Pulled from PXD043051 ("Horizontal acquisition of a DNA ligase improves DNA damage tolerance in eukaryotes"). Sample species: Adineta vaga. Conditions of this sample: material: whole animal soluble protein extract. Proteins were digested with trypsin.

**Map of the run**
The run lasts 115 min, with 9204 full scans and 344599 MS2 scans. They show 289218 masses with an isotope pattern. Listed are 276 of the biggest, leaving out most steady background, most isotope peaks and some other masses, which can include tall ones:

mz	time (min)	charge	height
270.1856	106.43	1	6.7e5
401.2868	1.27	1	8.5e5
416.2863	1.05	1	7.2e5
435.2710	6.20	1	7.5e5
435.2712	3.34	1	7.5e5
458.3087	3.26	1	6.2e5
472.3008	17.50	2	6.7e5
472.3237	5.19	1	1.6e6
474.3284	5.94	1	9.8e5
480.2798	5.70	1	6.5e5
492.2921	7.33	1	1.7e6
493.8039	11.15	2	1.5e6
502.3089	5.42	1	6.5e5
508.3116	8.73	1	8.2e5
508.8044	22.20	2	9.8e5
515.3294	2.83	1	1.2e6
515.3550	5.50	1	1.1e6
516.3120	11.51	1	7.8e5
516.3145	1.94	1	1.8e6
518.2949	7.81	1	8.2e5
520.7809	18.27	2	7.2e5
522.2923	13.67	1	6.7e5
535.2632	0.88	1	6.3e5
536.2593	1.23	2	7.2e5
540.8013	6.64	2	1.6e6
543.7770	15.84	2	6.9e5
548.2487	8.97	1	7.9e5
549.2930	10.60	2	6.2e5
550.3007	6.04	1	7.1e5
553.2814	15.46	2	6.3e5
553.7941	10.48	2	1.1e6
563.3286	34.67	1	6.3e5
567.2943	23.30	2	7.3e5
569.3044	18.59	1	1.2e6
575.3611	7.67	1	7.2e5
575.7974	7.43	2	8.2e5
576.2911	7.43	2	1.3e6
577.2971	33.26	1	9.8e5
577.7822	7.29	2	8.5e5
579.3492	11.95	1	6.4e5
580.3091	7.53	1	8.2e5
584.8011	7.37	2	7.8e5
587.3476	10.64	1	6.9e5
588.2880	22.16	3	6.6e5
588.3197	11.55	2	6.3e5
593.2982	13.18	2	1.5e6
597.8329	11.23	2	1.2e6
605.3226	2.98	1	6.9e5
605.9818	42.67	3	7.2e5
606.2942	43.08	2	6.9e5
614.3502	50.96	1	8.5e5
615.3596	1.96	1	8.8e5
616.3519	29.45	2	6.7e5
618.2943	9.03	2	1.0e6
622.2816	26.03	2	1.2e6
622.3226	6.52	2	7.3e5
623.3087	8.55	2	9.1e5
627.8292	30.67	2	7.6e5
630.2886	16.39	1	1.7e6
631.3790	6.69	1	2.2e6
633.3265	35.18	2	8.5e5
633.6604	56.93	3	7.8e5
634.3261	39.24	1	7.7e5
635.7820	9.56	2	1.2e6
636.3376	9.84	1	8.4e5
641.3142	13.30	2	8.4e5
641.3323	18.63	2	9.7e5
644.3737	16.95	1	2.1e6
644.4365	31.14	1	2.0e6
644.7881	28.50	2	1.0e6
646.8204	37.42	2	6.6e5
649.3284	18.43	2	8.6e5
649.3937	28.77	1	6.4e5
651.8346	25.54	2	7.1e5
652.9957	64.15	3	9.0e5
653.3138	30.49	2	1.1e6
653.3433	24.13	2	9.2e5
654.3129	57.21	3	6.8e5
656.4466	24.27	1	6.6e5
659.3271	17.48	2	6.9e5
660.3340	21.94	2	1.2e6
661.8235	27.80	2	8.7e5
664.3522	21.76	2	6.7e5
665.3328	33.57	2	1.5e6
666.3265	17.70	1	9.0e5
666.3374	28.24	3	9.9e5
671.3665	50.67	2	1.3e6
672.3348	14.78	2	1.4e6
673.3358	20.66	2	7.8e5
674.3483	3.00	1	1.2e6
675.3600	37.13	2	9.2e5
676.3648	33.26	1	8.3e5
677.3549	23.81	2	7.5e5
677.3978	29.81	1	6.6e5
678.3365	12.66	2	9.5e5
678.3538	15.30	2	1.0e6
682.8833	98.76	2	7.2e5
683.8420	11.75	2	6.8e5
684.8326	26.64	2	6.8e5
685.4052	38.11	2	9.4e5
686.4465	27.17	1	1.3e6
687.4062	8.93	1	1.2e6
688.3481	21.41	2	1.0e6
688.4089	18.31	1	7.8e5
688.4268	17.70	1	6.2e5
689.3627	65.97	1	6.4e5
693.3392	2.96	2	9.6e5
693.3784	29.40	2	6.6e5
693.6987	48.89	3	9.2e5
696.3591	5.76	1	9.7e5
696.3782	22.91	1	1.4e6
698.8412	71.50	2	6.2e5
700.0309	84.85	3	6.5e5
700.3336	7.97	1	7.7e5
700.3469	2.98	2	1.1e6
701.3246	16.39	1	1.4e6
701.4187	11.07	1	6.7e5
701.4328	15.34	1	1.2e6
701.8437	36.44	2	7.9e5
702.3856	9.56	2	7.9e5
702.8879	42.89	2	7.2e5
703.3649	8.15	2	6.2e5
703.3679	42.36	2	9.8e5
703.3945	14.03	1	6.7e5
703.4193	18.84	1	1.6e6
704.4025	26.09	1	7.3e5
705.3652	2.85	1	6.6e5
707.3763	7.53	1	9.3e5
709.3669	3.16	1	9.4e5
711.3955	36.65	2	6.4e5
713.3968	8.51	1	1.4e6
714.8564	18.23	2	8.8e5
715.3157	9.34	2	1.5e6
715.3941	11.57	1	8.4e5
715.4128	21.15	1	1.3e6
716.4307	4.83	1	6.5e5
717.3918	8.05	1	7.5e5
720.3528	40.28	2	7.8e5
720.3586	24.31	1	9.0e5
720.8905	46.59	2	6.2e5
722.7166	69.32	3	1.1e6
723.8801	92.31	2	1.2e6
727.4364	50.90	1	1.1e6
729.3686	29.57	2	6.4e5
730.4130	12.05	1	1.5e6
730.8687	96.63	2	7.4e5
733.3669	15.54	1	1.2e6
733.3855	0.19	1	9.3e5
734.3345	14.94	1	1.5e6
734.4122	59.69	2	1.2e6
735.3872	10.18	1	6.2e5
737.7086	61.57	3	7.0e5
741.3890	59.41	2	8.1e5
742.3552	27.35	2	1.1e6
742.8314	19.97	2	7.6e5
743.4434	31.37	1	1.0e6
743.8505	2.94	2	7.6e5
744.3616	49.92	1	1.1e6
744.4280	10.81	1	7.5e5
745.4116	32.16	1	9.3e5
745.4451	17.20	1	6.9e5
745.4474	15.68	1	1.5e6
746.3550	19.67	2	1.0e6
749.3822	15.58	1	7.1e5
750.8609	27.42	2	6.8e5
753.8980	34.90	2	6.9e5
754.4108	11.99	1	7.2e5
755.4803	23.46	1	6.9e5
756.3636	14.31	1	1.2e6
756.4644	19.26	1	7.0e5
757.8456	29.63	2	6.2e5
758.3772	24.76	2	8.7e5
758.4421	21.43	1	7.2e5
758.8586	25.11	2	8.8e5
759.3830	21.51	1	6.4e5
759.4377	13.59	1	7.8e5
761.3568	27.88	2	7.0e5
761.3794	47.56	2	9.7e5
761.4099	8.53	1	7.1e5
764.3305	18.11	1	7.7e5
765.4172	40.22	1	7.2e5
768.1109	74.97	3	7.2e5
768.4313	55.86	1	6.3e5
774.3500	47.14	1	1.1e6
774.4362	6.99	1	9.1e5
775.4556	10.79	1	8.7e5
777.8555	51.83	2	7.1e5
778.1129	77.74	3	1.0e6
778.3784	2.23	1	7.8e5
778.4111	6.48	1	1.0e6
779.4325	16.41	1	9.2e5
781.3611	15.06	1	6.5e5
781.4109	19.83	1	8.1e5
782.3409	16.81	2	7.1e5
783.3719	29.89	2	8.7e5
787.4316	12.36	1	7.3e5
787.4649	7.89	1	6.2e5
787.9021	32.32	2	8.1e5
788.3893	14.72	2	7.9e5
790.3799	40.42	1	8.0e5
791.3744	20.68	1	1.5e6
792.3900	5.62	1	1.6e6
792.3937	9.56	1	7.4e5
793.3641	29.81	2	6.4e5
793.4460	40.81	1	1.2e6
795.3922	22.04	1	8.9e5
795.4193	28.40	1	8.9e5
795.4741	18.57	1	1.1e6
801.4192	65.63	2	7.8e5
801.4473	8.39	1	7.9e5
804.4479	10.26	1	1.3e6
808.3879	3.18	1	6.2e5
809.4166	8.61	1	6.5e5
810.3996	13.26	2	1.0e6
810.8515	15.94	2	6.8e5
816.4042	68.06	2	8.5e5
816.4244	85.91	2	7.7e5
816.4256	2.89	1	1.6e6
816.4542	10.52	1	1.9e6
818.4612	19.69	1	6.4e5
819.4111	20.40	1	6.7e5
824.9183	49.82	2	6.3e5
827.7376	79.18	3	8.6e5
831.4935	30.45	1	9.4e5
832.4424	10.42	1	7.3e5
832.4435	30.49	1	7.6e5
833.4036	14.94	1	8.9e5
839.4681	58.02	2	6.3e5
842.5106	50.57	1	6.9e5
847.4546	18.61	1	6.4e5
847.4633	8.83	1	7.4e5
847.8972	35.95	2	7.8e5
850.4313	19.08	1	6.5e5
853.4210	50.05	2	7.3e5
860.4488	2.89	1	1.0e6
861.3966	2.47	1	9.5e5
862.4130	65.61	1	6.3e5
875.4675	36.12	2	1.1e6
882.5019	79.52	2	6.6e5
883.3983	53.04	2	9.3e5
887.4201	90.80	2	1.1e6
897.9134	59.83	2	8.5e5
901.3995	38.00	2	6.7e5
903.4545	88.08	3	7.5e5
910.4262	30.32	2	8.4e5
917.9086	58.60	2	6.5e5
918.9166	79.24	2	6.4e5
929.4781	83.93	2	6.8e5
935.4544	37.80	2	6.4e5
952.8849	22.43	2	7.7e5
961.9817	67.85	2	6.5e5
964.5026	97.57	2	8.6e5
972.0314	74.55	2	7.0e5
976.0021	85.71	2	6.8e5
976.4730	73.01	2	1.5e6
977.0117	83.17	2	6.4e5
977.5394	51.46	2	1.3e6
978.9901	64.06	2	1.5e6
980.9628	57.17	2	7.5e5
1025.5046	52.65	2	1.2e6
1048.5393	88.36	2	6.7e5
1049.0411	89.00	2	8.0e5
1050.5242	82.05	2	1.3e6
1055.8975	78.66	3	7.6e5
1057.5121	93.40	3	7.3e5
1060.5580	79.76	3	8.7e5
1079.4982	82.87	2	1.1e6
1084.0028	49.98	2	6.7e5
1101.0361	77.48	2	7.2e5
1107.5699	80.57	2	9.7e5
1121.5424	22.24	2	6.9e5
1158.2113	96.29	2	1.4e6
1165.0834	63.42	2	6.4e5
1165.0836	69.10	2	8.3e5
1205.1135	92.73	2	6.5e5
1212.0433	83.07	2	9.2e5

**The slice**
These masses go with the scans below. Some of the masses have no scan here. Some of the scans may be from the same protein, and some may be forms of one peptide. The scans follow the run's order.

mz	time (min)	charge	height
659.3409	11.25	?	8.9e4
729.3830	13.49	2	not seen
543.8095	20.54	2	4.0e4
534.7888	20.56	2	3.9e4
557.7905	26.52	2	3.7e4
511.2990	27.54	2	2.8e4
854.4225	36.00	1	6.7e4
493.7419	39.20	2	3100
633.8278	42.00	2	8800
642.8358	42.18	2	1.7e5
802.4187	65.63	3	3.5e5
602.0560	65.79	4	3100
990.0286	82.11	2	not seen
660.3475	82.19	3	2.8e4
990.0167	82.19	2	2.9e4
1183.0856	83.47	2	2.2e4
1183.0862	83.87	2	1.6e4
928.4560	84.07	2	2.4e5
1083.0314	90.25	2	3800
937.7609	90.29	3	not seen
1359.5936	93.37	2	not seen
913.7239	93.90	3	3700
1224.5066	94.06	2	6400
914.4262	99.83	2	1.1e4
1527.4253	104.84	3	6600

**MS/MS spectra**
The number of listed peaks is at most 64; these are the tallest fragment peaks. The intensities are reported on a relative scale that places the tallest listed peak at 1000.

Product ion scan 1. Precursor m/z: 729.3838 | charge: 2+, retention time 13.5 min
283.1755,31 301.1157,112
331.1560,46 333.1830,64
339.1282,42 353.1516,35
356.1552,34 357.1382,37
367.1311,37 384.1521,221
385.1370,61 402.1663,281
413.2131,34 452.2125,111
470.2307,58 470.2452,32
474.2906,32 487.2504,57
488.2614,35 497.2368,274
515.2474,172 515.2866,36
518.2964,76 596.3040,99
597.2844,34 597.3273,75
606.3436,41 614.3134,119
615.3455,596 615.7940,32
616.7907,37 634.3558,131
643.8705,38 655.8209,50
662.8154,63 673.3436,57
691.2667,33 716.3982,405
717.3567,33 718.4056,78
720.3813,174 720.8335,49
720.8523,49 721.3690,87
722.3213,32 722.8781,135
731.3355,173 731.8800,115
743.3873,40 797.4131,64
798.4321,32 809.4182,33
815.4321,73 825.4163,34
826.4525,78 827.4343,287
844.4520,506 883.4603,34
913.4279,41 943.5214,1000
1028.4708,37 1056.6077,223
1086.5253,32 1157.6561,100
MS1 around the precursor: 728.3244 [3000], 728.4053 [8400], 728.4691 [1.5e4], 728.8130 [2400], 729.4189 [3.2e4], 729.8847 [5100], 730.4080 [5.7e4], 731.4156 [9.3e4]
Best match: GDQTIVQTPK[Carbamidomethyl]GEK - 0.70
Source protein: Myosin heavy chain (EDS130_LOCUS17796, A0A814KYG7, Adineta ricciae), if the peptide is right
Ion assignments: [(943.5214, "y8"), (615.3455, "y5"), (844.4520, "y7"), (716.3982, "y6"), (827.4343, "y7-NH3"), (402.1663, "b4"), (497.2368, "b5-H2O"), (1056.6077, "y9"), (384.1521, "b4-H2O"), (720.3813, "p-H2O^2+"), (515.2474, "b5"), (634.3558, "y11-H2O^2+"), (614.3134, "b6"), (301.1157, "b3"), (1157.6561, "y10"), (596.3040, "b6-H2O"), (826.4525, "y7-H2O"), (518.2964, "y4"), (597.3273, "y5-H2O"), (333.1830, "y3"), (385.1370, "b4-NH3"), (487.2504, "a5"), (825.4163, "b8-H2O"), (597.2844, "b6-NH3"), (283.1755, "internal-PK[Carbamidomethyl]")]

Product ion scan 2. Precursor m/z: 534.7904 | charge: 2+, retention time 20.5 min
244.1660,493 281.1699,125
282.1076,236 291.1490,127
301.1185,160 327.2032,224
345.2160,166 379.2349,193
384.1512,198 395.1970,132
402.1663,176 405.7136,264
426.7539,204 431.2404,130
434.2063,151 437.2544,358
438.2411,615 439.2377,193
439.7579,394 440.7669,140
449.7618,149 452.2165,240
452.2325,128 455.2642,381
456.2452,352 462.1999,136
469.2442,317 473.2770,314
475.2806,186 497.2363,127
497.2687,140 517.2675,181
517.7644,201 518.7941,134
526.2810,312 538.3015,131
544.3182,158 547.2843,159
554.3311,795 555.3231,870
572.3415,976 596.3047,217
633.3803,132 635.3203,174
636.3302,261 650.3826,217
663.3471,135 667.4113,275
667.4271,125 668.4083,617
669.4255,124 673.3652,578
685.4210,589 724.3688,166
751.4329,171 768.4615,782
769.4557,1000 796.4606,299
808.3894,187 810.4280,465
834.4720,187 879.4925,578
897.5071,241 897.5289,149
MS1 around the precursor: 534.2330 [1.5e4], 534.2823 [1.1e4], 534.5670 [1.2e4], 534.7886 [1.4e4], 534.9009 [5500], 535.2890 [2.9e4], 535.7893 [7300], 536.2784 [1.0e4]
Best match: GDQT[Dehydrated]IVQTPK - 0.50; alternatively GDQTIVQT[Dehydrated]PK - 0.35
The fragments leave the site open.
Source protein: Myosin heavy chain (EDS130_LOCUS17796, A0A814KYG7, Adineta ricciae)
Ion assignments for the leading candidate: [(572.3415, "y5"), (555.3231, "y5-NH3"), (554.3311, "y5-H2O"), (768.4615, "y7"), (668.4083, "y6-NH3"), (685.4210, "y6"), (879.4925, "y8-NH3"), (244.1660, "y2"), (439.7579, "y8-H2O^2+"), (455.2642, "y4-H2O"), (456.2452, "y4-NH3"), (469.2442, "a5"), (473.2770, "y4"), (526.2810, "p-NH3^2+"), (667.4113, "y6-H2O"), (327.2032, "y3-H2O"), (596.3047, "b6"), (384.1512, "b4"), (808.3894, "b8-NH3"), (751.4329, "y7-NH3"), (345.2160, "y3"), (724.3688, "b7"), (301.1185, "b3"), (497.2687, "y9-H2O^2+"), (497.2363, "b5")]

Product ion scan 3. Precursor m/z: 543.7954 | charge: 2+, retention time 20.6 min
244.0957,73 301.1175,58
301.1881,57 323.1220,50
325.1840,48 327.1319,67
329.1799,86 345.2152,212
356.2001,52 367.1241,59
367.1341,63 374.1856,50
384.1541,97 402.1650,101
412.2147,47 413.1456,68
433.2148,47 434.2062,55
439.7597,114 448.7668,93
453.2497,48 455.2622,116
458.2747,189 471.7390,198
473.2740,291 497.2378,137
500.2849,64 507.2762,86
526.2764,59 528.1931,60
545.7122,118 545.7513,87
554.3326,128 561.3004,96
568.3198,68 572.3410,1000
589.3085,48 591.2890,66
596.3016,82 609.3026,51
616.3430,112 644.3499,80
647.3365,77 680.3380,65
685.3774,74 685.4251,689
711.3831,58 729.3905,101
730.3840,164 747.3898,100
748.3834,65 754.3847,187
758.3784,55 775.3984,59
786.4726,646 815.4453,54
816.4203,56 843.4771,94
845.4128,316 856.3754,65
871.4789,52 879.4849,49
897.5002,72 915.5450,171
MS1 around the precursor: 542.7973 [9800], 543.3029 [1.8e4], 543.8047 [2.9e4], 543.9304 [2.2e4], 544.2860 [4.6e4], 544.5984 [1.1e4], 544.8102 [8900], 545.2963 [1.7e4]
Best match: GDQTIVQTPK - 0.99
Source protein: Myosin heavy chain (EDS130_LOCUS17796, A0A814KYG7, Adineta ricciae)
Ion assignments: [(572.3410, "y5"), (685.4251, "y6"), (786.4726, "y7"), (473.2740, "y4"), (345.2152, "y3"), (497.2378, "b5-H2O"), (554.3326, "y5-H2O"), (455.2622, "y4-H2O"), (402.1650, "b4"), (384.1541, "b4-H2O"), (448.7668, "y8-H2O^2+"), (596.3016, "b6-H2O"), (244.0957, "internal-DQ"), (897.5002, "y8-NH3"), (301.1175, "b3")]

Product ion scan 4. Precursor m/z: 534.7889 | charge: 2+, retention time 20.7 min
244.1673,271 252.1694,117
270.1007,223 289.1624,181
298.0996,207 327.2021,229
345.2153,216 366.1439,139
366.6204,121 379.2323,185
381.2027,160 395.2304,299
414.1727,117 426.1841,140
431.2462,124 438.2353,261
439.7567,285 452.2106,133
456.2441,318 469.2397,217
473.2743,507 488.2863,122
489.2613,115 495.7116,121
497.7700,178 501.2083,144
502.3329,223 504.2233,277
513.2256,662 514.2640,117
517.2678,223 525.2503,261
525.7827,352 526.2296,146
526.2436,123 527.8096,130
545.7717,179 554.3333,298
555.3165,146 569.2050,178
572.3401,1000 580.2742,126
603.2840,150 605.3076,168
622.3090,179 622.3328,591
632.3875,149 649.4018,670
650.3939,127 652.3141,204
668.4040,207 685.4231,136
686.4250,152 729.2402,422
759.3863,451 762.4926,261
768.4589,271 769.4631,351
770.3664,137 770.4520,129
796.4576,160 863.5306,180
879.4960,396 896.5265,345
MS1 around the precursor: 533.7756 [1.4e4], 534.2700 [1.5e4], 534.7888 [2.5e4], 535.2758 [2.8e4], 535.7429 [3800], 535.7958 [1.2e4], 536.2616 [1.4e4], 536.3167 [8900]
Compared with scan 3, this peptide measures about 18.01 Da lighter. The peaks in common include scan 3's y3, y4, y5 and y6. Shifted by that mass: that scan's y7 to 768.4589.
Best match: GDQT[Dehydrated]IVQTPK - 0.90
Source protein: Myosin heavy chain (EDS130_LOCUS17796, A0A814KYG7, Adineta ricciae)
Ion assignments: [(572.3401, "y5"), (473.2743, "y4"), (879.4960, "y8-NH3"), (525.7827, "p-H2O^2+"), (896.5265, "y8"), (456.2441, "y4-NH3"), (554.3333, "y5-H2O"), (439.7567, "y8-H2O^2+"), (244.1673, "y2"), (768.4589, "y7"), (327.2021, "y3-H2O"), (345.2153, "y3"), (668.4040, "y6-NH3"), (497.7700, "y9-NH3^2+"), (555.3165, "y5-NH3"), (366.1439, "b4-H2O"), (685.4231, "y6")]

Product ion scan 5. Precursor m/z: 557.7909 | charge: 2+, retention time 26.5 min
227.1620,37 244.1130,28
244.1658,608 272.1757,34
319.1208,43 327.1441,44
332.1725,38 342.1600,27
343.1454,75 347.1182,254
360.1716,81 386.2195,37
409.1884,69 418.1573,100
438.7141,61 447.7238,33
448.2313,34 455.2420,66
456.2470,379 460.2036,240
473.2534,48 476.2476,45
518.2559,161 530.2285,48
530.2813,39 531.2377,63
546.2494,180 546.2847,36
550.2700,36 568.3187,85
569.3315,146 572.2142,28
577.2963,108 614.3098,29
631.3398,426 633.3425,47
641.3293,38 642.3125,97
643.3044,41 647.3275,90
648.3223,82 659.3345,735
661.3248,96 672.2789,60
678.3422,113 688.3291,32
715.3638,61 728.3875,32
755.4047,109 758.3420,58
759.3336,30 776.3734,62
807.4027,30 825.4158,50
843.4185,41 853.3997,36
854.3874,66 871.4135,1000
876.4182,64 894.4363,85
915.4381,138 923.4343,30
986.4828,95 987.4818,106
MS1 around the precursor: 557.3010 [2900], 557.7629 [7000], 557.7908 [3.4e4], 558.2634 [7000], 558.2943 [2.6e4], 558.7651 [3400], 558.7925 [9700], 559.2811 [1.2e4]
Best match: KAC[Carbamidomethyl]WIPDPK - 0.99
Source protein: Myosin heavy chain (EDS130_LOCUS17796, A0A814KYG7, Adineta ricciae)
Ion assignments: [(871.4135, "b7"), (659.3345, "b5"), (244.1658, "y2"), (631.3398, "a5"), (456.2470, "y4"), (347.1182, "internal-C[Carbamidomethyl]W"), (460.2036, "internal-C[Carbamidomethyl]WI"), (546.2494, "b4"), (518.2559, "a4"), (569.3315, "y5"), (915.4381, "y7"), (755.4047, "y6"), (987.4818, "y8 iso1"), (418.1573, "internal-AC[Carbamidomethyl]W"), (642.3125, "b5-NH3"), (986.4828, "y8"), (360.1716, "b3"), (343.1454, "b3-NH3"), (854.3874, "b7-NH3"), (531.2377, "internal-AC[Carbamidomethyl]WI"), (319.1208, "internal-C[Carbamidomethyl]W-CO"), (843.4185, "a7"), (641.3293, "b5-H2O"), (332.1725, "a3"), (853.3997, "b7-H2O"), (342.1600, "b3-H2O")]

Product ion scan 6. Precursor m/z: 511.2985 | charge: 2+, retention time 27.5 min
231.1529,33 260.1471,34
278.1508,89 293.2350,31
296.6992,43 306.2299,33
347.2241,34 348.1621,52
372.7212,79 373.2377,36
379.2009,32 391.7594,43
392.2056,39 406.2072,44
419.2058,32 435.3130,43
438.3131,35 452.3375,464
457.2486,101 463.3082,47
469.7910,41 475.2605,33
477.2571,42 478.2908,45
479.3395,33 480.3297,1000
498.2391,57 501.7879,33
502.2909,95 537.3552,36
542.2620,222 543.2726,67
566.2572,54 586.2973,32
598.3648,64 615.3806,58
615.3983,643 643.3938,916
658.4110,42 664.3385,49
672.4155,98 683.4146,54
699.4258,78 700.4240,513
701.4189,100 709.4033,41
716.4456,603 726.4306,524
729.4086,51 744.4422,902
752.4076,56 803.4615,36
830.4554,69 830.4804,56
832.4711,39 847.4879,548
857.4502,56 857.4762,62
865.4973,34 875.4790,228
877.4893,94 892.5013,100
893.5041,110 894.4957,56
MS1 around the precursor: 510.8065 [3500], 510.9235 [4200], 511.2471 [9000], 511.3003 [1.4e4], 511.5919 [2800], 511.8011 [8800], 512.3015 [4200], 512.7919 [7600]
Best match: RLPIYTMK - 0.99
Source protein: Myosin heavy chain (EDS130_LOCUS17796, A0A814KYG7, Adineta ricciae)
Ion assignments: [(480.3297, "b4"), (643.3938, "b5"), (744.4422, "b6"), (615.3983, "a5"), (716.4456, "a6"), (847.4879, "y7-H2O"), (726.4306, "b6-H2O"), (452.3375, "a4"), (875.4790, "b7"), (542.2620, "y4"), (502.2909, "p-H2O^2+"), (278.1508, "y2"), (372.7212, "b6^2+"), (857.4762, "b7-H2O"), (752.4076, "y6"), (463.3082, "b4-NH3"), (865.4973, "y7"), (379.2009, "y3")]

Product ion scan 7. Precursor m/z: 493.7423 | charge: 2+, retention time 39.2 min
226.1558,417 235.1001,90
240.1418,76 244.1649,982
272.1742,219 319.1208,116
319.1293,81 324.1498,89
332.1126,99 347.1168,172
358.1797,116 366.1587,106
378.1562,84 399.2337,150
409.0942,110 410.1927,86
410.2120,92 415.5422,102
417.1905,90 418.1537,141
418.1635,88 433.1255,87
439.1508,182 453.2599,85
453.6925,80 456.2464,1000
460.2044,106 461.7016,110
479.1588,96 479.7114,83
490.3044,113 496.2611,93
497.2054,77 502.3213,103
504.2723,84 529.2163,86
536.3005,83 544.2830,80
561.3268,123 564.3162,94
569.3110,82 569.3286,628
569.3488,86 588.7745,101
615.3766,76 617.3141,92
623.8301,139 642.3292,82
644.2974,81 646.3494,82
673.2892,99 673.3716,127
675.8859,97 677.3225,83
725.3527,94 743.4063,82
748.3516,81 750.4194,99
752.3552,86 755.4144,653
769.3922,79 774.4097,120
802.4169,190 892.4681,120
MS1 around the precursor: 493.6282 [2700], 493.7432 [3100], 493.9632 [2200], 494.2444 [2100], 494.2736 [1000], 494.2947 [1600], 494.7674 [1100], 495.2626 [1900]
Compared with scan 5, this peptide measures about 128.10 Da lighter. Recurring here: that scan's y2, y4, y5 and y6. Shifted by that mass: scan 5's b4 to 418.1537 (b3 here).
Best match: AC[Carbamidomethyl]WIPDPK - 0.95
Source protein: Myosin heavy chain (EDS130_LOCUS17796, A0A814KYG7, Adineta ricciae)
Ion assignments: [(456.2464, "y4"), (244.1649, "y2"), (755.4144, "y6"), (569.3286, "y5"), (226.1558, "y2-H2O"), (418.1537, "b3"), (460.2044, "internal-C[Carbamidomethyl]WI")]

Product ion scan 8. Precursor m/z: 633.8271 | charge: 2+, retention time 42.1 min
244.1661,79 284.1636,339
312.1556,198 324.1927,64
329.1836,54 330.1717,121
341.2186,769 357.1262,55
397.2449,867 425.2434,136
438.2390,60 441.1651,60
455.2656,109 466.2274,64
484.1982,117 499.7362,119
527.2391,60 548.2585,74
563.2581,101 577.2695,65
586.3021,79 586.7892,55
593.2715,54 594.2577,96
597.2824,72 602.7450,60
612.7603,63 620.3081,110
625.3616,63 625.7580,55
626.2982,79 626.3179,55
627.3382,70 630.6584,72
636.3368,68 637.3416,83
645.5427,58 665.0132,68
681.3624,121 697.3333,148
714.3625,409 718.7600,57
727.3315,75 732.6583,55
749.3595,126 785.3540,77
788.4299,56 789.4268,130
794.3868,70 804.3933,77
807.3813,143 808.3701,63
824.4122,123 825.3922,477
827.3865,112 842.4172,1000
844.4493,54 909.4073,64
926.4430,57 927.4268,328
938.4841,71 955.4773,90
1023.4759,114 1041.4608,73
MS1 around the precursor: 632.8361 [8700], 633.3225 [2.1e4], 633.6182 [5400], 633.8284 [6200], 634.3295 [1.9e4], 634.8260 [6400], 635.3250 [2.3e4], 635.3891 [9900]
Best match: T[Dehydrated]DLIQQMNPPK - 0.55; alternatively TD[Dehydrated]LIQQMNPPK - 0.30
The fragments leave the site open.
Source protein: Myosin heavy chain (EDS130_LOCUS17796, A0A814KYG7, Adineta ricciae)
Ion assignments for the leading candidate: [(842.4172, "y7"), (397.2449, "a4"), (341.2186, "y3"), (825.3922, "y7-NH3"), (714.3625, "y6"), (284.1636, "a3"), (312.1556, "b3"), (697.3333, "y6-NH3"), (425.2434, "b4"), (681.3624, "b6"), (455.2656, "y4"), (244.1661, "y2"), (586.3021, "y5"), (938.4841, "y8-NH3"), (794.3868, "b7-H2O"), (324.1927, "y3-NH3"), (909.4073, "b8-NH3"), (438.2390, "y4-NH3"), (926.4430, "b8")]

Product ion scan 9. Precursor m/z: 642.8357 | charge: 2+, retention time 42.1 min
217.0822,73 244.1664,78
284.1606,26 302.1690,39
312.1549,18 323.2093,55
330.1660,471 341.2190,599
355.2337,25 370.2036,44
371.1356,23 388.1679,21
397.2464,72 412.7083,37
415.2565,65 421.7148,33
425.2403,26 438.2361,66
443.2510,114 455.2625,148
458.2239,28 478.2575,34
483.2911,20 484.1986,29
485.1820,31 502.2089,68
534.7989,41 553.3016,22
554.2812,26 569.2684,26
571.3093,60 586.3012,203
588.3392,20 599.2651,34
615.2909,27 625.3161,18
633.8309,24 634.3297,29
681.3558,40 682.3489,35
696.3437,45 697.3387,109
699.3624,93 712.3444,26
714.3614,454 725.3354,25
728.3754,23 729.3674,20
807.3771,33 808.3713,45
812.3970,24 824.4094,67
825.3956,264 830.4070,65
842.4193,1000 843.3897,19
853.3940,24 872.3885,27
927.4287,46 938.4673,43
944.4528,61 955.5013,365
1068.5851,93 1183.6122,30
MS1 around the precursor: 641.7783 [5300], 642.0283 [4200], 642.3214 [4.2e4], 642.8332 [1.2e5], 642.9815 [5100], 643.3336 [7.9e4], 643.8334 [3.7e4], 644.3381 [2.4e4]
Best match: TDLIQQMNPPK - 0.99
Source protein: Myosin heavy chain (EDS130_LOCUS17796, A0A814KYG7, Adineta ricciae)
Ion assignments: [(842.4193, "y7"), (341.2190, "y3"), (330.1660, "b3"), (714.3614, "y6"), (955.5013, "y8"), (825.3956, "y7-NH3"), (586.3012, "y5"), (455.2625, "y4"), (443.2510, "b4"), (697.3387, "y6-NH3"), (699.3624, "b6"), (1068.5851, "y9"), (244.1664, "y2"), (217.0822, "b2"), (502.2089, "internal-QQMN"), (438.2361, "y4-NH3"), (830.4070, "b7"), (415.2565, "a4"), (944.4528, "b8"), (571.3093, "b5"), (323.2093, "y3-H2O"), (927.4287, "b8-NH3"), (938.4673, "y8-NH3"), (534.7989, "y9^2+"), (681.3558, "b6-H2O"), (302.1690, "a3"), (682.3489, "b6-NH3"), (478.2575, "y8^2+"), (421.7148, "y7^2+"), (1183.6122, "y10"), (634.3297, "p-NH3^2+"), (569.2684, "y5-NH3"), (554.2812, "b5-NH3"), (425.2403, "b4-H2O"), (355.2337, "internal-LIQ"), (633.8309, "p-H2O^2+"), (812.3970, "b7-H2O"), (553.3016, "b5-H2O"), (388.1679, "internal-QQM"), (483.2911, "internal-LIQQ"), (312.1549, "b3-H2O")]

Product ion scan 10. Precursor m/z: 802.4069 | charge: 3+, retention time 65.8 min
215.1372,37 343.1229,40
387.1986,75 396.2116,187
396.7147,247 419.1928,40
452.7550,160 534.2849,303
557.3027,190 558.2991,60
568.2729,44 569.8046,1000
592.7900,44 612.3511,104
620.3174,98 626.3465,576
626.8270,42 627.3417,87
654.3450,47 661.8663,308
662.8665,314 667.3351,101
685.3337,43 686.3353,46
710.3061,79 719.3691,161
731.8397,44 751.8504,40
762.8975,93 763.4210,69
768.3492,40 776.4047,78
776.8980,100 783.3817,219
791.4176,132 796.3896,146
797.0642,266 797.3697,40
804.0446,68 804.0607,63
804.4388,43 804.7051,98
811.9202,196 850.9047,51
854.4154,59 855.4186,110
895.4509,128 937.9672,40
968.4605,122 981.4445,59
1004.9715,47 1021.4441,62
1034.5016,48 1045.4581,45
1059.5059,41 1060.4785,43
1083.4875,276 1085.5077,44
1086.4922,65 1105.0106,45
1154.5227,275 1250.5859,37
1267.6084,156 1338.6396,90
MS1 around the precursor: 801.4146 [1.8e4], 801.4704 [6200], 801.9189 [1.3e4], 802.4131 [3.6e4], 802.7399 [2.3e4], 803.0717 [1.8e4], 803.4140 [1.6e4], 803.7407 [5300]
Best match: RTEVAPHLYAIADNAYSNMLR - 0.99
Source protein: Myosin heavy chain (EDS130_LOCUS17796, A0A814KYG7, Adineta ricciae)
Ion assignments: [(569.8046, "b10^2+"), (626.3465, "b11^2+"), (661.8663, "b12^2+"), (534.2849, "b9^2+"), (1083.4875, "y9"), (1154.5227, "y10"), (783.3817, "y6"), (811.9202, "b15^2+"), (557.3027, "b5"), (396.2116, "b7^2+"), (719.3691, "b13^2+"), (452.7550, "b8^2+"), (1267.6084, "y11"), (791.4176, "b7"), (968.4605, "y8"), (620.3174, "y5"), (1338.6396, "y12"), (776.4047, "b14^2+"), (387.1986, "b3"), (763.4210, "a7"), (854.4154, "y7"), (1059.5059, "b19^2+"), (1250.5859, "y11-NH3")]

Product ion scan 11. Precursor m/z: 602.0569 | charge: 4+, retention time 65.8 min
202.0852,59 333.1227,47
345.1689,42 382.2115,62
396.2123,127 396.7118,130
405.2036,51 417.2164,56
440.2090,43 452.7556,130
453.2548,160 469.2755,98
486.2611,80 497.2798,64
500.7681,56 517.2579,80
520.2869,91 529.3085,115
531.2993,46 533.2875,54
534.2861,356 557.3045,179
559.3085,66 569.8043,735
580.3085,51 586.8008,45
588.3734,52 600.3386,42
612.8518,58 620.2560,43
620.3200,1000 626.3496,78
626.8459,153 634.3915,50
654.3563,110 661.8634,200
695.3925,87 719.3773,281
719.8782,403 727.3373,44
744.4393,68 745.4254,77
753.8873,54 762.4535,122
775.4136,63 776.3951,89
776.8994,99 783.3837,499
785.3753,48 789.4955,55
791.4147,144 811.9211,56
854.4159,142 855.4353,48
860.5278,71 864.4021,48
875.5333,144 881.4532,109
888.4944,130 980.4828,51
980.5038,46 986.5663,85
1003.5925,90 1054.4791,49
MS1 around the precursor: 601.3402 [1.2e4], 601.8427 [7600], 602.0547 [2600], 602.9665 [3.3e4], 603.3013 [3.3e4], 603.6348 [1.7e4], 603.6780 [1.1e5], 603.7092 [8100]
Same neutral mass as scan 10, in a different charge state and at about the same time. Shared peaks include that scan's b11^2+, b12^2+, b13^2+, b14^2+, b15^2+, y5, y6 and y7.
Best match: RTEVAPHLYAIADNAYSNMLR - 0.99
Source protein: Myosin heavy chain (EDS130_LOCUS17796, A0A814KYG7, Adineta ricciae)
Ion assignments: [(620.3200, "y5"), (569.8043, "b10^2+"), (783.3837, "y6"), (719.8782, "b13^2+ iso1"), (534.2861, "b9^2+"), (719.3773, "b13^2+"), (661.8634, "b12^2+"), (557.3045, "b5"), (791.4147, "b7"), (854.4159, "y7"), (452.7556, "b8^2+"), (396.7118, "b7^2+ iso1"), (396.2123, "b7^2+"), (529.3085, "a5"), (654.3563, "b6"), (776.8994, "b14^2+ iso1"), (776.3951, "b14^2+"), (695.3925, "internal-PHLYAI"), (486.2611, "b4"), (626.3496, "b11^2+"), (811.9211, "b15^2+"), (533.2875, "y4"), (333.1227, "internal-SNM")]

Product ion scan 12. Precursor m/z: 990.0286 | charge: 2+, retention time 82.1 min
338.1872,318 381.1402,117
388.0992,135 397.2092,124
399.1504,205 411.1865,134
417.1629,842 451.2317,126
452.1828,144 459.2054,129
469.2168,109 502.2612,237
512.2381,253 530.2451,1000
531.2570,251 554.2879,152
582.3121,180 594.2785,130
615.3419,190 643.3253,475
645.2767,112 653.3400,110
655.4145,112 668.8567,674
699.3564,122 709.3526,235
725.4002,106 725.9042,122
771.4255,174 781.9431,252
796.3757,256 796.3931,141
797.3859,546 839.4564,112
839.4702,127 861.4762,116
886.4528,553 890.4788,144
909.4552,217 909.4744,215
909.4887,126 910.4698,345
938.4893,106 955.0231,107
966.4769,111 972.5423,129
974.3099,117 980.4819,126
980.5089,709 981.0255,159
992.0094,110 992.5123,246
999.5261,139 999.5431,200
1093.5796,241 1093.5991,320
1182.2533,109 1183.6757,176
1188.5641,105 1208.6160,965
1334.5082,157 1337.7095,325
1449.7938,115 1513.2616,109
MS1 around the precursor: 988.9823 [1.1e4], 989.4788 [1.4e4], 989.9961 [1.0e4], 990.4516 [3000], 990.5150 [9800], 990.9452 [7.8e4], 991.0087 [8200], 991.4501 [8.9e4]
Best match: ATEN[Deamidated]ILKDIALSEELYR - 0.99
Source protein: a variant or close relative of Myosin heavy chain (EDS130_LOCUS17796, A0A814KYG7, Adineta ricciae)
Ion assignments: [(530.2451, "b5"), (1208.6160, "y10"), (417.1629, "b4"), (980.5089, "y8"), (668.8567, "y11^2+"), (886.4528, "b8"), (643.3253, "b6"), (338.1872, "y2"), (796.3757, "y6"), (512.2381, "b5-H2O"), (781.9431, "y13^2+"), (1093.5796, "y9"), (709.3526, "y5"), (909.4744, "y7"), (399.1504, "b4-H2O"), (999.5431, "b9"), (1183.6757, "b11"), (771.4255, "b7"), (981.0255, "p-H2O^2+"), (459.2054, "internal-TEN[Deamidated]I"), (725.9042, "y12^2+ iso1"), (1449.7938, "y12"), (839.4564, "y14^2+"), (725.4002, "y12^2+")]

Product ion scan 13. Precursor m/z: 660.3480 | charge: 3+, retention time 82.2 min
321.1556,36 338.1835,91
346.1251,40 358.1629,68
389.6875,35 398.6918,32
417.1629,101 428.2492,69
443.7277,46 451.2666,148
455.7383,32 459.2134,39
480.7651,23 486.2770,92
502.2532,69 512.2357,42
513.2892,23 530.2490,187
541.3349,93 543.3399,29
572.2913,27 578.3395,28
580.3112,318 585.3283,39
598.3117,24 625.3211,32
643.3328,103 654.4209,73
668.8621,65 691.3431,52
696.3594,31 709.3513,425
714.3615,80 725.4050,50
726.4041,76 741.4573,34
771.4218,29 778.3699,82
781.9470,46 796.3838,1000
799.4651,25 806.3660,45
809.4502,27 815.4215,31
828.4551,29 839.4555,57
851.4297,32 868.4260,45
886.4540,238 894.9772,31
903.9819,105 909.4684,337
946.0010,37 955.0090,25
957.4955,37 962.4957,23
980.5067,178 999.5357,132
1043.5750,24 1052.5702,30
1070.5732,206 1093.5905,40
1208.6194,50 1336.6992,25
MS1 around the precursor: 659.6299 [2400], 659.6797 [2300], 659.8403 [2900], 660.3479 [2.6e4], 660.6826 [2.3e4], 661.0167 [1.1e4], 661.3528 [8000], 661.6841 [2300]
The same neutral mass as scan 12, at another charge and at about the same time. Recurring here: that scan's y7, y8, y9, y10, y11^2+, y12^2+, y13^2+ and y14^2+.
Best match: ATEN[Deamidated]ILKDIALSEELYR - 0.99
Source protein: a variant or close relative of Myosin heavy chain (EDS130_LOCUS17796, A0A814KYG7, Adineta ricciae)
Ion assignments: [(796.3838, "y6"), (709.3513, "y5"), (909.4684, "y7"), (580.3112, "y4"), (886.4540, "b8"), (1070.5732, "b10"), (530.2490, "b5"), (980.5067, "y8"), (451.2666, "y3"), (999.5357, "b9"), (903.9819, "y15^2+"), (643.3328, "b6"), (417.1629, "b4"), (338.1835, "y2"), (778.3699, "y6-H2O"), (502.2532, "a5"), (428.2492, "internal-KDIA"), (358.1629, "internal-EN[Deamidated]I"), (668.8621, "y11^2+"), (839.4555, "y14^2+"), (691.3431, "y5-H2O"), (725.4050, "y12^2+"), (1208.6194, "y10"), (781.9470, "y13^2+"), (443.7277, "b8^2+"), (512.2357, "b5-H2O"), (346.1251, "internal-TEN[Deamidated]"), (1093.5905, "y9"), (946.0010, "y16-NH3^2+"), (321.1556, "y2-NH3"), (389.6875, "y6-H2O^2+"), (398.6918, "y6^2+"), (625.3211, "b6-H2O"), (894.9772, "y15-H2O^2+"), (1052.5702, "b10-H2O"), (771.4218, "b7"), (1336.6992, "y11"), (962.4957, "y8-H2O")]

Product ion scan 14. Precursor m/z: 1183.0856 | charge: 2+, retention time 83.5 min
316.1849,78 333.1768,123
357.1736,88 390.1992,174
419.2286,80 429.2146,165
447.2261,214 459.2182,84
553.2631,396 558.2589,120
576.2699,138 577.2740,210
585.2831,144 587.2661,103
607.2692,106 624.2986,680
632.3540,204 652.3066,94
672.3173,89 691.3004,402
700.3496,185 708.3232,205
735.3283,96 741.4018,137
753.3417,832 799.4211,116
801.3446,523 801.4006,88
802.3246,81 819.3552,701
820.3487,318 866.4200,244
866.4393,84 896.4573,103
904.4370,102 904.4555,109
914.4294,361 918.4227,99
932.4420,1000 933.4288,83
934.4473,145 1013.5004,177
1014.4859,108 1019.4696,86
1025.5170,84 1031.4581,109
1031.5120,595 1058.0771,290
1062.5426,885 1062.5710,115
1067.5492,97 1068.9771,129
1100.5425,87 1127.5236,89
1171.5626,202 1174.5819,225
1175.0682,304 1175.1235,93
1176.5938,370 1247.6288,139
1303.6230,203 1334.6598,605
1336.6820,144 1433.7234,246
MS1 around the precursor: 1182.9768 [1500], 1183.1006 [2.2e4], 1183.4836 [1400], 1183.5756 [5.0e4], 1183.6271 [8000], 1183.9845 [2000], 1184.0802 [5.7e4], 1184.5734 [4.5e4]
Best match: TMTLEDQIVSANPVLEAYGN[Deamidated]AK - 0.90
Source protein: a variant or close relative of Myosin heavy chain (EDS130_LOCUS17796, A0A814KYG7, Adineta ricciae)
Ion assignments: [(932.4420, "b8"), (1062.5426, "y10"), (753.3417, "y7"), (819.3552, "b7"), (624.2986, "y6"), (1334.6598, "y13"), (1031.5120, "b9"), (801.3446, "b7-H2O"), (691.3004, "b6"), (553.2631, "y5"), (1176.5938, "y11"), (914.4294, "b8-H2O"), (1433.7234, "y14"), (866.4200, "y8"), (1174.5819, "p-NH3^2+"), (447.2261, "b4"), (1303.6230, "b12"), (1171.5626, "b11-H2O"), (1013.5004, "b9-H2O"), (390.1992, "y4"), (429.2146, "b4-H2O"), (1247.6288, "y12"), (576.2699, "b5"), (333.1768, "y3"), (558.2589, "b5-H2O"), (1014.4859, "b9-NH3"), (607.2692, "y6-NH3"), (735.3283, "y7-H2O"), (1100.5425, "b10-H2O"), (802.3246, "b7-NH3")]

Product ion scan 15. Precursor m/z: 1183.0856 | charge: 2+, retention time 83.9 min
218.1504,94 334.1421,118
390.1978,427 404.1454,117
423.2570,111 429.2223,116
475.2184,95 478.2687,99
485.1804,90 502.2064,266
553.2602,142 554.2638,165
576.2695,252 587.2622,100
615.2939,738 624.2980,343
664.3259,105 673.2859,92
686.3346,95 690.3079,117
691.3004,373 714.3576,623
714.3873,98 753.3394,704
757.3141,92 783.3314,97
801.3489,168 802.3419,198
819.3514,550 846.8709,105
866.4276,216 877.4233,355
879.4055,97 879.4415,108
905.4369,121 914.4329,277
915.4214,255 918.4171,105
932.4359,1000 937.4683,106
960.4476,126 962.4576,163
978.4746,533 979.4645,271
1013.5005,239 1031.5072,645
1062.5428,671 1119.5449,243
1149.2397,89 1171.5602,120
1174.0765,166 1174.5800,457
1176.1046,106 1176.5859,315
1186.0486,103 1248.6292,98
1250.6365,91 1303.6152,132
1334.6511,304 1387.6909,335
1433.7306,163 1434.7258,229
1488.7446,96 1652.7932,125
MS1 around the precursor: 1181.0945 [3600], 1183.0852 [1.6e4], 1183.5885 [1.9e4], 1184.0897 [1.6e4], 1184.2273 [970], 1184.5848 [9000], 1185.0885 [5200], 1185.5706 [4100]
The same precursor as scan 14 and at about the same time. The peaks in common include that scan's y5, y6, y7, y8, y10, y11, y13 and y14.
Best match: TMTLEDQIVSANPVLEAYGN[Deamidated]AK - 0.95
Source protein: a variant or close relative of Myosin heavy chain (EDS130_LOCUS17796, A0A814KYG7, Adineta ricciae)
Ion assignments: [(932.4359, "b8"), (753.3394, "y7"), (1062.5428, "y10"), (1031.5072, "b9"), (819.3514, "b7"), (1174.5800, "p-H2O^2+ iso1"), (390.1978, "y4"), (691.3004, "b6"), (624.2980, "y6"), (1176.5859, "y11"), (1334.6511, "y13"), (914.4329, "b8-H2O"), (576.2695, "b5"), (1013.5005, "b9-H2O"), (1434.7258, "y14 iso1"), (866.4276, "y8"), (801.3489, "b7-H2O"), (1174.0765, "p-H2O^2+"), (1433.7306, "y14"), (553.2602, "y5"), (1303.6152, "b12"), (1171.5602, "b11-H2O"), (334.1421, "b3"), (475.2184, "internal-MTLE"), (218.1504, "y2"), (673.2859, "b6-H2O")]

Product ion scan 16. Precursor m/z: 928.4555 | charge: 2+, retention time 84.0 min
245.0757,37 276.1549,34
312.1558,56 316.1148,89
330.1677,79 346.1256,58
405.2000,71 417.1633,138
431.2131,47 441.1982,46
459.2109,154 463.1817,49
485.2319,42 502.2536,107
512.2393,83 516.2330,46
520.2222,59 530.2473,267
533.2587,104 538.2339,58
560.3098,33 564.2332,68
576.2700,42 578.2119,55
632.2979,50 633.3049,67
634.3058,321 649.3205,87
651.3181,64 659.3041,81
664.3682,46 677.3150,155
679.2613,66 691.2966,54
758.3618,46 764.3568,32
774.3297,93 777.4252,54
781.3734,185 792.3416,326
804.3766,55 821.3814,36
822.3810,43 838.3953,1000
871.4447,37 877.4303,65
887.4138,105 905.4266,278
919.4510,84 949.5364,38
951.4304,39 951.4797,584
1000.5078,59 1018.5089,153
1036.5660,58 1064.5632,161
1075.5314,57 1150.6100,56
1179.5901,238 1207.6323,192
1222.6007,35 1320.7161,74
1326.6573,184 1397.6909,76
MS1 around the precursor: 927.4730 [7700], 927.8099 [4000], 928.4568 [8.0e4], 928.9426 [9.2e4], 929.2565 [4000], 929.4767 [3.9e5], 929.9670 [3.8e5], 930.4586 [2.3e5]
Best match: unidentified

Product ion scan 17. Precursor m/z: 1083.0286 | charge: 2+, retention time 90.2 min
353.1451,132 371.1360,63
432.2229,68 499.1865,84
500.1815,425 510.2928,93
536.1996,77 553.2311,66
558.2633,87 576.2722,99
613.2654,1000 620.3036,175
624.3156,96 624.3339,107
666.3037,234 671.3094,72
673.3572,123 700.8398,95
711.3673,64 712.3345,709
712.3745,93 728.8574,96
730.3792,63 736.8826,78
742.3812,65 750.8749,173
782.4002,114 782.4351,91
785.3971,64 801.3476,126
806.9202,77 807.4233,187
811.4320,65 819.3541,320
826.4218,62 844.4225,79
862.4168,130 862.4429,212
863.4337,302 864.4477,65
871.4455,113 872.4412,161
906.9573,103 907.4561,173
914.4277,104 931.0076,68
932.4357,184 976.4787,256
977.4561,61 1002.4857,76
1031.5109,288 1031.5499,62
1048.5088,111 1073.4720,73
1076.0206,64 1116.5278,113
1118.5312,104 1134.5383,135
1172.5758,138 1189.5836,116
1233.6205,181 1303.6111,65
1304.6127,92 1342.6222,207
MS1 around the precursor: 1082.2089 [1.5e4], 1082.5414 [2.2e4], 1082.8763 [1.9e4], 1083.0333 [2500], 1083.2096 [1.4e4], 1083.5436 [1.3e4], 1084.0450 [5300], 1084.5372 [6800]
Against scan 14, the neutral mass is about 200.11 Da lighter. Recurring here: that scan's b5, b7, b8, b9 and b12. Shifted by that mass: that scan's y5 to 353.1451 (y3 here), y7 to 553.2311 (y5 here), y8 to 666.3037 (y6 here), y10 to 862.4429 (y8 here), y11 to 976.4787 (y9 here).
Best match: TMTLEDQIVSANPVLEAYGN - 0.99
Source protein: a variant or close relative of Myosin heavy chain (EDS130_LOCUS17796, A0A814KYG7, Adineta ricciae)
Ion assignments: [(819.3541, "b7"), (1031.5109, "b9"), (976.4787, "y9"), (666.3037, "y6"), (862.4429, "y8"), (932.4357, "b8"), (1233.6205, "y12"), (1134.5383, "y11"), (353.1451, "y3"), (801.3476, "b7-H2O"), (673.3572, "internal-PVLEAY"), (1189.5836, "b11"), (1116.5278, "y11-H2O"), (914.4277, "b8-H2O"), (1118.5312, "b10"), (576.2722, "b5"), (510.2928, "internal-PVLEA"), (1304.6127, "b12 iso1"), (558.2633, "b5-H2O"), (844.4225, "y8-H2O"), (536.1996, "y5-NH3"), (553.2311, "y5"), (1303.6111, "b12")]

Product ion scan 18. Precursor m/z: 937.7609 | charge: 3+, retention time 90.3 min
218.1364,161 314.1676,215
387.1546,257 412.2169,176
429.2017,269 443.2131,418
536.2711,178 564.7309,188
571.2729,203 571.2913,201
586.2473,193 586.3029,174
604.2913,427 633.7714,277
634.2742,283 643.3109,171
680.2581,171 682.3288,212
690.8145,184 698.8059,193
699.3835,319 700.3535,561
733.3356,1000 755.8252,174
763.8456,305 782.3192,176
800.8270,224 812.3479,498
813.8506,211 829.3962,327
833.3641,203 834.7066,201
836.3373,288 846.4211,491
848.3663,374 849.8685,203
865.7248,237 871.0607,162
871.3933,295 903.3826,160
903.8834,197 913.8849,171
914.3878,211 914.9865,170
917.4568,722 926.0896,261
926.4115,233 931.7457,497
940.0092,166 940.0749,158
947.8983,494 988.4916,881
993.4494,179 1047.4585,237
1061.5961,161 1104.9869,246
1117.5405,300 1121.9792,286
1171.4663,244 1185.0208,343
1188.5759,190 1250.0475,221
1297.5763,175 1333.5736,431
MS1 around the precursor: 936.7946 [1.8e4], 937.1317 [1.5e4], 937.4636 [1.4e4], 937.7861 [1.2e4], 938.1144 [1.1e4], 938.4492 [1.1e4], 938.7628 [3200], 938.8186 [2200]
Best match: AELEKEELQAALEDAESALEQEEAK, carrying a calcium ion in place of two protons (+37.947 Da) at an undetermined site - 0.40
Source protein: a variant or close relative of Myosin heavy chain (EDS130_LOCUS17796, A0A814KYG7, Adineta ricciae), if the peptide is right
Ion assignments: [(733.3356, "y6"), (917.4568, "y8"), (700.3535, "b6"), (931.7457, "p-H2O^3+"), (947.8983, "b17^2+"), (846.4211, "y7"), (604.2913, "y5"), (443.2131, "b4"), (1185.0208, "y21^2+"), (829.3962, "b7"), (1171.4663, "y10"), (1047.4585, "y19-H2O^2+"), (926.4115, "y17-H2O^2+"), (314.1676, "b3"), (682.3288, "b6-H2O"), (571.2913, "b10^2+"), (586.2473, "y10^2+"), (1297.5763, "b23^2+")]

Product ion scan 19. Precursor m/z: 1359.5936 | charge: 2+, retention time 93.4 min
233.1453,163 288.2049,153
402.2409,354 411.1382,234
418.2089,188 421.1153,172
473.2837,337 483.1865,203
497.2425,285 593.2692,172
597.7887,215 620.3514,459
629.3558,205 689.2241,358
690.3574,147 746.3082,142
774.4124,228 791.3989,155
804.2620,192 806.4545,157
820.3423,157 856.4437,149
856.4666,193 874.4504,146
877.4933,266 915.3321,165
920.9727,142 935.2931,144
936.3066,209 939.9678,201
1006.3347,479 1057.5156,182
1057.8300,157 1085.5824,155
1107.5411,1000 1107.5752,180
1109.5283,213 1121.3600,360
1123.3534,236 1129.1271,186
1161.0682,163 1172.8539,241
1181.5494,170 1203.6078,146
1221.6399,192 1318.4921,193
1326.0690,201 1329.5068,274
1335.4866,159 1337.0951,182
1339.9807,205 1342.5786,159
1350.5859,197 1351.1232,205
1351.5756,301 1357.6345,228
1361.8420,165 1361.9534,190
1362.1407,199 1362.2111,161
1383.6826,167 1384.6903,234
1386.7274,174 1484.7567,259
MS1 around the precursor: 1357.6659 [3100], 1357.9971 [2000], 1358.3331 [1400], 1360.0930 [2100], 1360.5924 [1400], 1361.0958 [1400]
Best match: YSC[Carbamidomethyl]YDDMADLTYLN[Deamidated]DASVFANLR - 0.95
Source protein: a variant or close relative of Myosin heavy chain (EDS130_LOCUS17796, A0A814KYG7, Adineta ricciae)
Ion assignments: [(1107.5411, "y10"), (1006.3347, "b8"), (620.3514, "y5"), (1121.3600, "b9"), (689.2241, "b5"), (402.2409, "y3"), (473.2837, "y4"), (877.4933, "y8"), (1484.7567, "y13"), (411.1382, "b3"), (1384.6903, "y12 iso1"), (1350.5859, "p-H2O^2+"), (804.2620, "b6"), (1383.6826, "y12"), (1335.4866, "b11"), (806.4545, "y7"), (288.2049, "y2"), (1203.6078, "y11-NH3"), (935.2931, "b7")]

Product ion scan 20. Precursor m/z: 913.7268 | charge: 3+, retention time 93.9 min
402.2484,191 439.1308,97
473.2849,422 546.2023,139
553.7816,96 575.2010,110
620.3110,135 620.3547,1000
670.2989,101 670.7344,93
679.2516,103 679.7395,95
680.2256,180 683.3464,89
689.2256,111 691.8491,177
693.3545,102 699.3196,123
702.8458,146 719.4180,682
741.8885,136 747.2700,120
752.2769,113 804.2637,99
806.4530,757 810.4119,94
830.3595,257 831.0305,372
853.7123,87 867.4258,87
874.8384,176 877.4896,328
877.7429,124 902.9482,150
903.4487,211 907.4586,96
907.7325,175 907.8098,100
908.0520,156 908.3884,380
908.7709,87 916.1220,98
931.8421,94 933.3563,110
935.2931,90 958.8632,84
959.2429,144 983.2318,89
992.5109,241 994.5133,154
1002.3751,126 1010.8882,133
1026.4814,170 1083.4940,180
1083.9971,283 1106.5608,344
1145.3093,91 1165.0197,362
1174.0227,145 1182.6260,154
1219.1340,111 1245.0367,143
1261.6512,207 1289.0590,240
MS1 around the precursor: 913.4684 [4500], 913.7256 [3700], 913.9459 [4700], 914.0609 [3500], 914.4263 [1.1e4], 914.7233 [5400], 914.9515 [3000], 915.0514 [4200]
Against scan 19, this peptide measures about 20.99 Da heavier. Recurring here: scan 19's b5, b6, b7, y3, y4, y5, y7 and y8.
Best match: YSC[Carbamidomethyl]YDDMADLTYLNDASVFANLR, carrying a sodium ion in place of a proton (+21.982 Da) at an undetermined site - 0.90
Source protein: a variant or close relative of Myosin heavy chain (EDS130_LOCUS17796, A0A814KYG7, Adineta ricciae)
Ion assignments: [(620.3547, "y5"), (806.4530, "y7"), (719.4180, "y6"), (473.2849, "y4"), (908.3884, "p-NH3^3+ iso1"), (1165.0197, "y20^2+"), (1106.5608, "y10"), (877.4896, "y8"), (1083.9971, "y19^2+ iso1"), (830.3595, "y21^3+"), (992.5109, "y9"), (903.4487, "y16^2+ iso1"), (402.2484, "y3"), (1083.4940, "y19^2+"), (691.8491, "y12^2+"), (907.7325, "p-H2O^3+"), (908.0520, "p-NH3^3+"), (902.9482, "y16^2+"), (1245.0367, "y21^2+"), (689.2256, "b5"), (804.2637, "b6"), (439.1308, "internal-C[Carbamidomethyl]YD"), (553.7816, "y10^2+"), (935.2931, "b7"), (683.3464, "y12-NH3^2+"), (867.4258, "y15^2+")]

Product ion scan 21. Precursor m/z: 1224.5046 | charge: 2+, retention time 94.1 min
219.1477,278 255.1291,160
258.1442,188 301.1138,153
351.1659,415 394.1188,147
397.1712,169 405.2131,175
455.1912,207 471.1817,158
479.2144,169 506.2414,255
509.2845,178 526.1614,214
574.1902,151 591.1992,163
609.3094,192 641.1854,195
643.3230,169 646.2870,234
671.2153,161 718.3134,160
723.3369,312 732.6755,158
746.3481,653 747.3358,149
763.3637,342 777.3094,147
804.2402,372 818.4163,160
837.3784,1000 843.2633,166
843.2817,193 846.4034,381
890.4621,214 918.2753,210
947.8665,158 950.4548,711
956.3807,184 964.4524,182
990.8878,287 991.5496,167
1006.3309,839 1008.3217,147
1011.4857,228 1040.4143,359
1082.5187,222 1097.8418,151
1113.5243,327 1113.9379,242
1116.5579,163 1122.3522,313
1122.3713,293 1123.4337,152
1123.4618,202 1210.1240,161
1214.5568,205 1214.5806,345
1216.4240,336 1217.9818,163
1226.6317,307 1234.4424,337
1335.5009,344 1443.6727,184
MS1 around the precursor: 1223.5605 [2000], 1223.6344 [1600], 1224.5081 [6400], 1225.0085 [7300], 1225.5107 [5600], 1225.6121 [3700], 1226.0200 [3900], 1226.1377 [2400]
Relative to scan 19, this peptide measures about 270.18 Da lighter. The peaks in common include scan 19's b8 and b11. Moved by the same mass: that scan's y10 to 837.3784 (y8 here), y12 to 1113.5243 (y10 here), y13 to 1214.5806 (y11 here).
Best match: YSC[Carbamidomethyl]YDDMADLTYLNDASVFAN - 0.90
Source protein: a variant or close relative of Myosin heavy chain (EDS130_LOCUS17796, A0A814KYG7, Adineta ricciae)
Ion assignments: [(837.3784, "y8"), (1006.3309, "b8"), (950.4548, "y9"), (351.1659, "y3"), (804.2402, "b6"), (1214.5806, "y11"), (1335.5009, "b11"), (1234.4424, "b10"), (1216.4240, "b10-H2O"), (1113.5243, "y10"), (723.3369, "y7"), (526.1614, "internal-SC[Carbamidomethyl]YD"), (258.1442, "internal-ASV"), (405.2131, "internal-ASVF"), (671.2153, "b5-H2O"), (301.1138, "internal-NDA"), (574.1902, "b4")]

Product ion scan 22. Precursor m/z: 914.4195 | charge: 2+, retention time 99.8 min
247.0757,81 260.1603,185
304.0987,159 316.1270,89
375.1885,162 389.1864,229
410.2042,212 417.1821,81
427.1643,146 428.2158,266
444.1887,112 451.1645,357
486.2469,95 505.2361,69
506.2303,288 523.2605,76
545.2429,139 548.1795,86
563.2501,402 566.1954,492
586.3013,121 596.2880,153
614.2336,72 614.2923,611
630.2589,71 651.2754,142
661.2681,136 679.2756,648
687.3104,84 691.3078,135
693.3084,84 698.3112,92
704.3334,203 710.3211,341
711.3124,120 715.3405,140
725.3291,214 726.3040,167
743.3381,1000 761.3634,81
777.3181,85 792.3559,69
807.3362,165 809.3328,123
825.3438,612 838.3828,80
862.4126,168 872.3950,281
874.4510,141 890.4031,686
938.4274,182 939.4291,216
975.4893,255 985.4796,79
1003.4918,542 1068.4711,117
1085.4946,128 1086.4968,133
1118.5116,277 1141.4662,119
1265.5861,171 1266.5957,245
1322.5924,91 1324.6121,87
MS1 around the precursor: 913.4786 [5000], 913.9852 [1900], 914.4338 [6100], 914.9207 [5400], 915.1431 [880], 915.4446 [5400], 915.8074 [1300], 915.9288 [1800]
Best match: EGIQWEFIDFGMDLQ - 0.99
Source protein: a variant or close relative of Myosin heavy chain (EDS130_LOCUS17796, A0A814KYG7, Adineta ricciae)
Ion assignments: [(743.3381, "b6"), (890.4031, "b7"), (825.3438, "y7"), (614.2923, "b5"), (1003.4918, "b8"), (563.2501, "y5"), (451.1645, "internal-DFGM"), (710.3211, "y6"), (506.2303, "y4"), (872.3950, "b7-H2O"), (1118.5116, "b9"), (428.2158, "b4"), (975.4893, "a8"), (1266.5957, "b10 iso1"), (939.4291, "y8 iso1"), (725.3291, "b6-H2O"), (410.2042, "b4-H2O"), (260.1603, "y2"), (938.4274, "y8"), (1265.5861, "b10"), (862.4126, "a7"), (726.3040, "b6-NH3"), (807.3362, "y7-H2O"), (375.1885, "y3"), (304.0987, "internal-GMD"), (596.2880, "b5-H2O"), (715.3405, "a6"), (545.2429, "y5-H2O"), (1086.4968, "y9 iso1"), (1085.4946, "y9"), (586.3013, "a5"), (1068.4711, "y9-NH3"), (444.1887, "internal-QWE"), (1322.5924, "b11"), (316.1270, "internal-WE"), (247.0757, "internal-MD"), (417.1821, "internal-GMDL"), (985.4796, "b8-H2O")]

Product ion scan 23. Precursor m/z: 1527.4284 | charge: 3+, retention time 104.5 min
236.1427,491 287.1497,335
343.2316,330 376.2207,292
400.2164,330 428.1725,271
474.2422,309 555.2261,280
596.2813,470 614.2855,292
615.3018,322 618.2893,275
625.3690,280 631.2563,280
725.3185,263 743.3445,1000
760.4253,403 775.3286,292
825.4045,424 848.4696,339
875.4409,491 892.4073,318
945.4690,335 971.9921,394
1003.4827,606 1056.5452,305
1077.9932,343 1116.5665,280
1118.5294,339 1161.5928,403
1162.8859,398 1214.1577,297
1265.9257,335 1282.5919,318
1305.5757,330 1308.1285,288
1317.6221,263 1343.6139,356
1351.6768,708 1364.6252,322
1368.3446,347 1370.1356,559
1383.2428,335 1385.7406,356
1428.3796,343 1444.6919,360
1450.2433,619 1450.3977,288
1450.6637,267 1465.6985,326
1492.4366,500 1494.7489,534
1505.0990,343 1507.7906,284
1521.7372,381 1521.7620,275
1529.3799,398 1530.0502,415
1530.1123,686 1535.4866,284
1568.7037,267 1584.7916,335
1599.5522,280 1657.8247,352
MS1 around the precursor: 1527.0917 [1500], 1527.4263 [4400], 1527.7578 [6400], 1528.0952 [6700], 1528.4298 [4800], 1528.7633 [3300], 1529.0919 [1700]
Best match: EGIQWEFIDFGMDLQAC[Carbamidomethyl]IDLIEKPMGILSILEEEC[Carbamidomethyl]IVPK at M+1 - 0.60
Source protein: a variant or close relative of Myosin heavy chain (EDS130_LOCUS17796, A0A814KYG7, Adineta ricciae), if the peptide is right
Ion assignments: [(743.3445, "b6"), (1003.4827, "b8"), (596.2813, "b5-H2O"), (1385.7406, "y24^2+"), (1657.8247, "y29^2+"), (1118.5294, "b9"), (343.2316, "y3"), (1305.5757, "b11-NH3"), (614.2855, "b5"), (1116.5665, "y9"), (1568.7037, "b13"), (725.3185, "b6-H2O")]

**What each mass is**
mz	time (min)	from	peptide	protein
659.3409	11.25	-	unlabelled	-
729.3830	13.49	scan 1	GDQTIVQTPK[Carbamidomethyl]GEK (uncertain)	Myosin heavy chain (A0A814KYG7), if the peptide is right
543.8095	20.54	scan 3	GDQTIVQTPK	Myosin heavy chain (A0A814KYG7)
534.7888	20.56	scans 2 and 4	GDQT[Dehydrated]IVQTPK	Myosin heavy chain (A0A814KYG7)
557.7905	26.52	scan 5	KAC[Carbamidomethyl]WIPDPK	Myosin heavy chain (A0A814KYG7)
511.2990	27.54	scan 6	RLPIYTMK	Myosin heavy chain (A0A814KYG7)
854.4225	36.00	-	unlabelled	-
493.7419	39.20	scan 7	AC[Carbamidomethyl]WIPDPK	Myosin heavy chain (A0A814KYG7)
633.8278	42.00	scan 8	T[Dehydrated]DLIQQMNPPK (site uncertain)	Myosin heavy chain (A0A814KYG7)
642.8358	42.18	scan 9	TDLIQQMNPPK	Myosin heavy chain (A0A814KYG7)
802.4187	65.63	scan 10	RTEVAPHLYAIADNAYSNMLR	Myosin heavy chain (A0A814KYG7)
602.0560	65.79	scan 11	RTEVAPHLYAIADNAYSNMLR	Myosin heavy chain (A0A814KYG7)
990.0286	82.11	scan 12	ATEN[Deamidated]ILKDIALSEELYR	a variant or close relative of Myosin heavy chain (A0A814KYG7)
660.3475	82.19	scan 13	ATEN[Deamidated]ILKDIALSEELYR	a variant or close relative of Myosin heavy chain (A0A814KYG7)
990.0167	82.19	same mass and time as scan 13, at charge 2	ATEN[Deamidated]ILKDIALSEELYR	a variant or close relative of Myosin heavy chain (A0A814KYG7)
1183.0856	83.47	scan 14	TMTLEDQIVSANPVLEAYGN[Deamidated]AK	a variant or close relative of Myosin heavy chain (A0A814KYG7)
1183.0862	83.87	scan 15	TMTLEDQIVSANPVLEAYGN[Deamidated]AK	a variant or close relative of Myosin heavy chain (A0A814KYG7)
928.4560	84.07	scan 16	unlabelled	-
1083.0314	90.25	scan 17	TMTLEDQIVSANPVLEAYGN	a variant or close relative of Myosin heavy chain (A0A814KYG7)
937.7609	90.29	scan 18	AELEKEELQAALEDAESALEQEEAK with a calcium ion in place of two protons (+37.947 Da); the site is not settled (only a guess)	a variant or close relative of Myosin heavy chain (A0A814KYG7), if the peptide is right
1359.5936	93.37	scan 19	YSC[Carbamidomethyl]YDDMADLTYLN[Deamidated]DASVFANLR	a variant or close relative of Myosin heavy chain (A0A814KYG7)
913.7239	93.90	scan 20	YSC[Carbamidomethyl]YDDMADLTYLNDASVFANLR and a sodium ion in place of a proton (+21.982 Da), position not fixed by the fragments	a variant or close relative of Myosin heavy chain (A0A814KYG7)
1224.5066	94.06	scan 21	YSC[Carbamidomethyl]YDDMADLTYLNDASVFAN	a variant or close relative of Myosin heavy chain (A0A814KYG7)
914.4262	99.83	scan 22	EGIQWEFIDFGMDLQ	a variant or close relative of Myosin heavy chain (A0A814KYG7)
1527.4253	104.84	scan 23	EGIQWEFIDFGMDLQAC[Carbamidomethyl]IDLIEKPMGILSILEEEC[Carbamidomethyl]IVPK at M+1 (uncertain)	a variant or close relative of Myosin heavy chain (A0A814KYG7), if the peptide is right

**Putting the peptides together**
- Scans 2, 3, 4, 5, 6, 7, 8, 9, 10, 11, 12, 13, 14, 15, 17, 19, 20, 21 and 22: 12 peptides of Myosin heavy chain (EDS130_LOCUS17796, A0A814KYG7, Adineta ricciae) or of its close relatives. Scans 1, 18 and 23 may belong here too.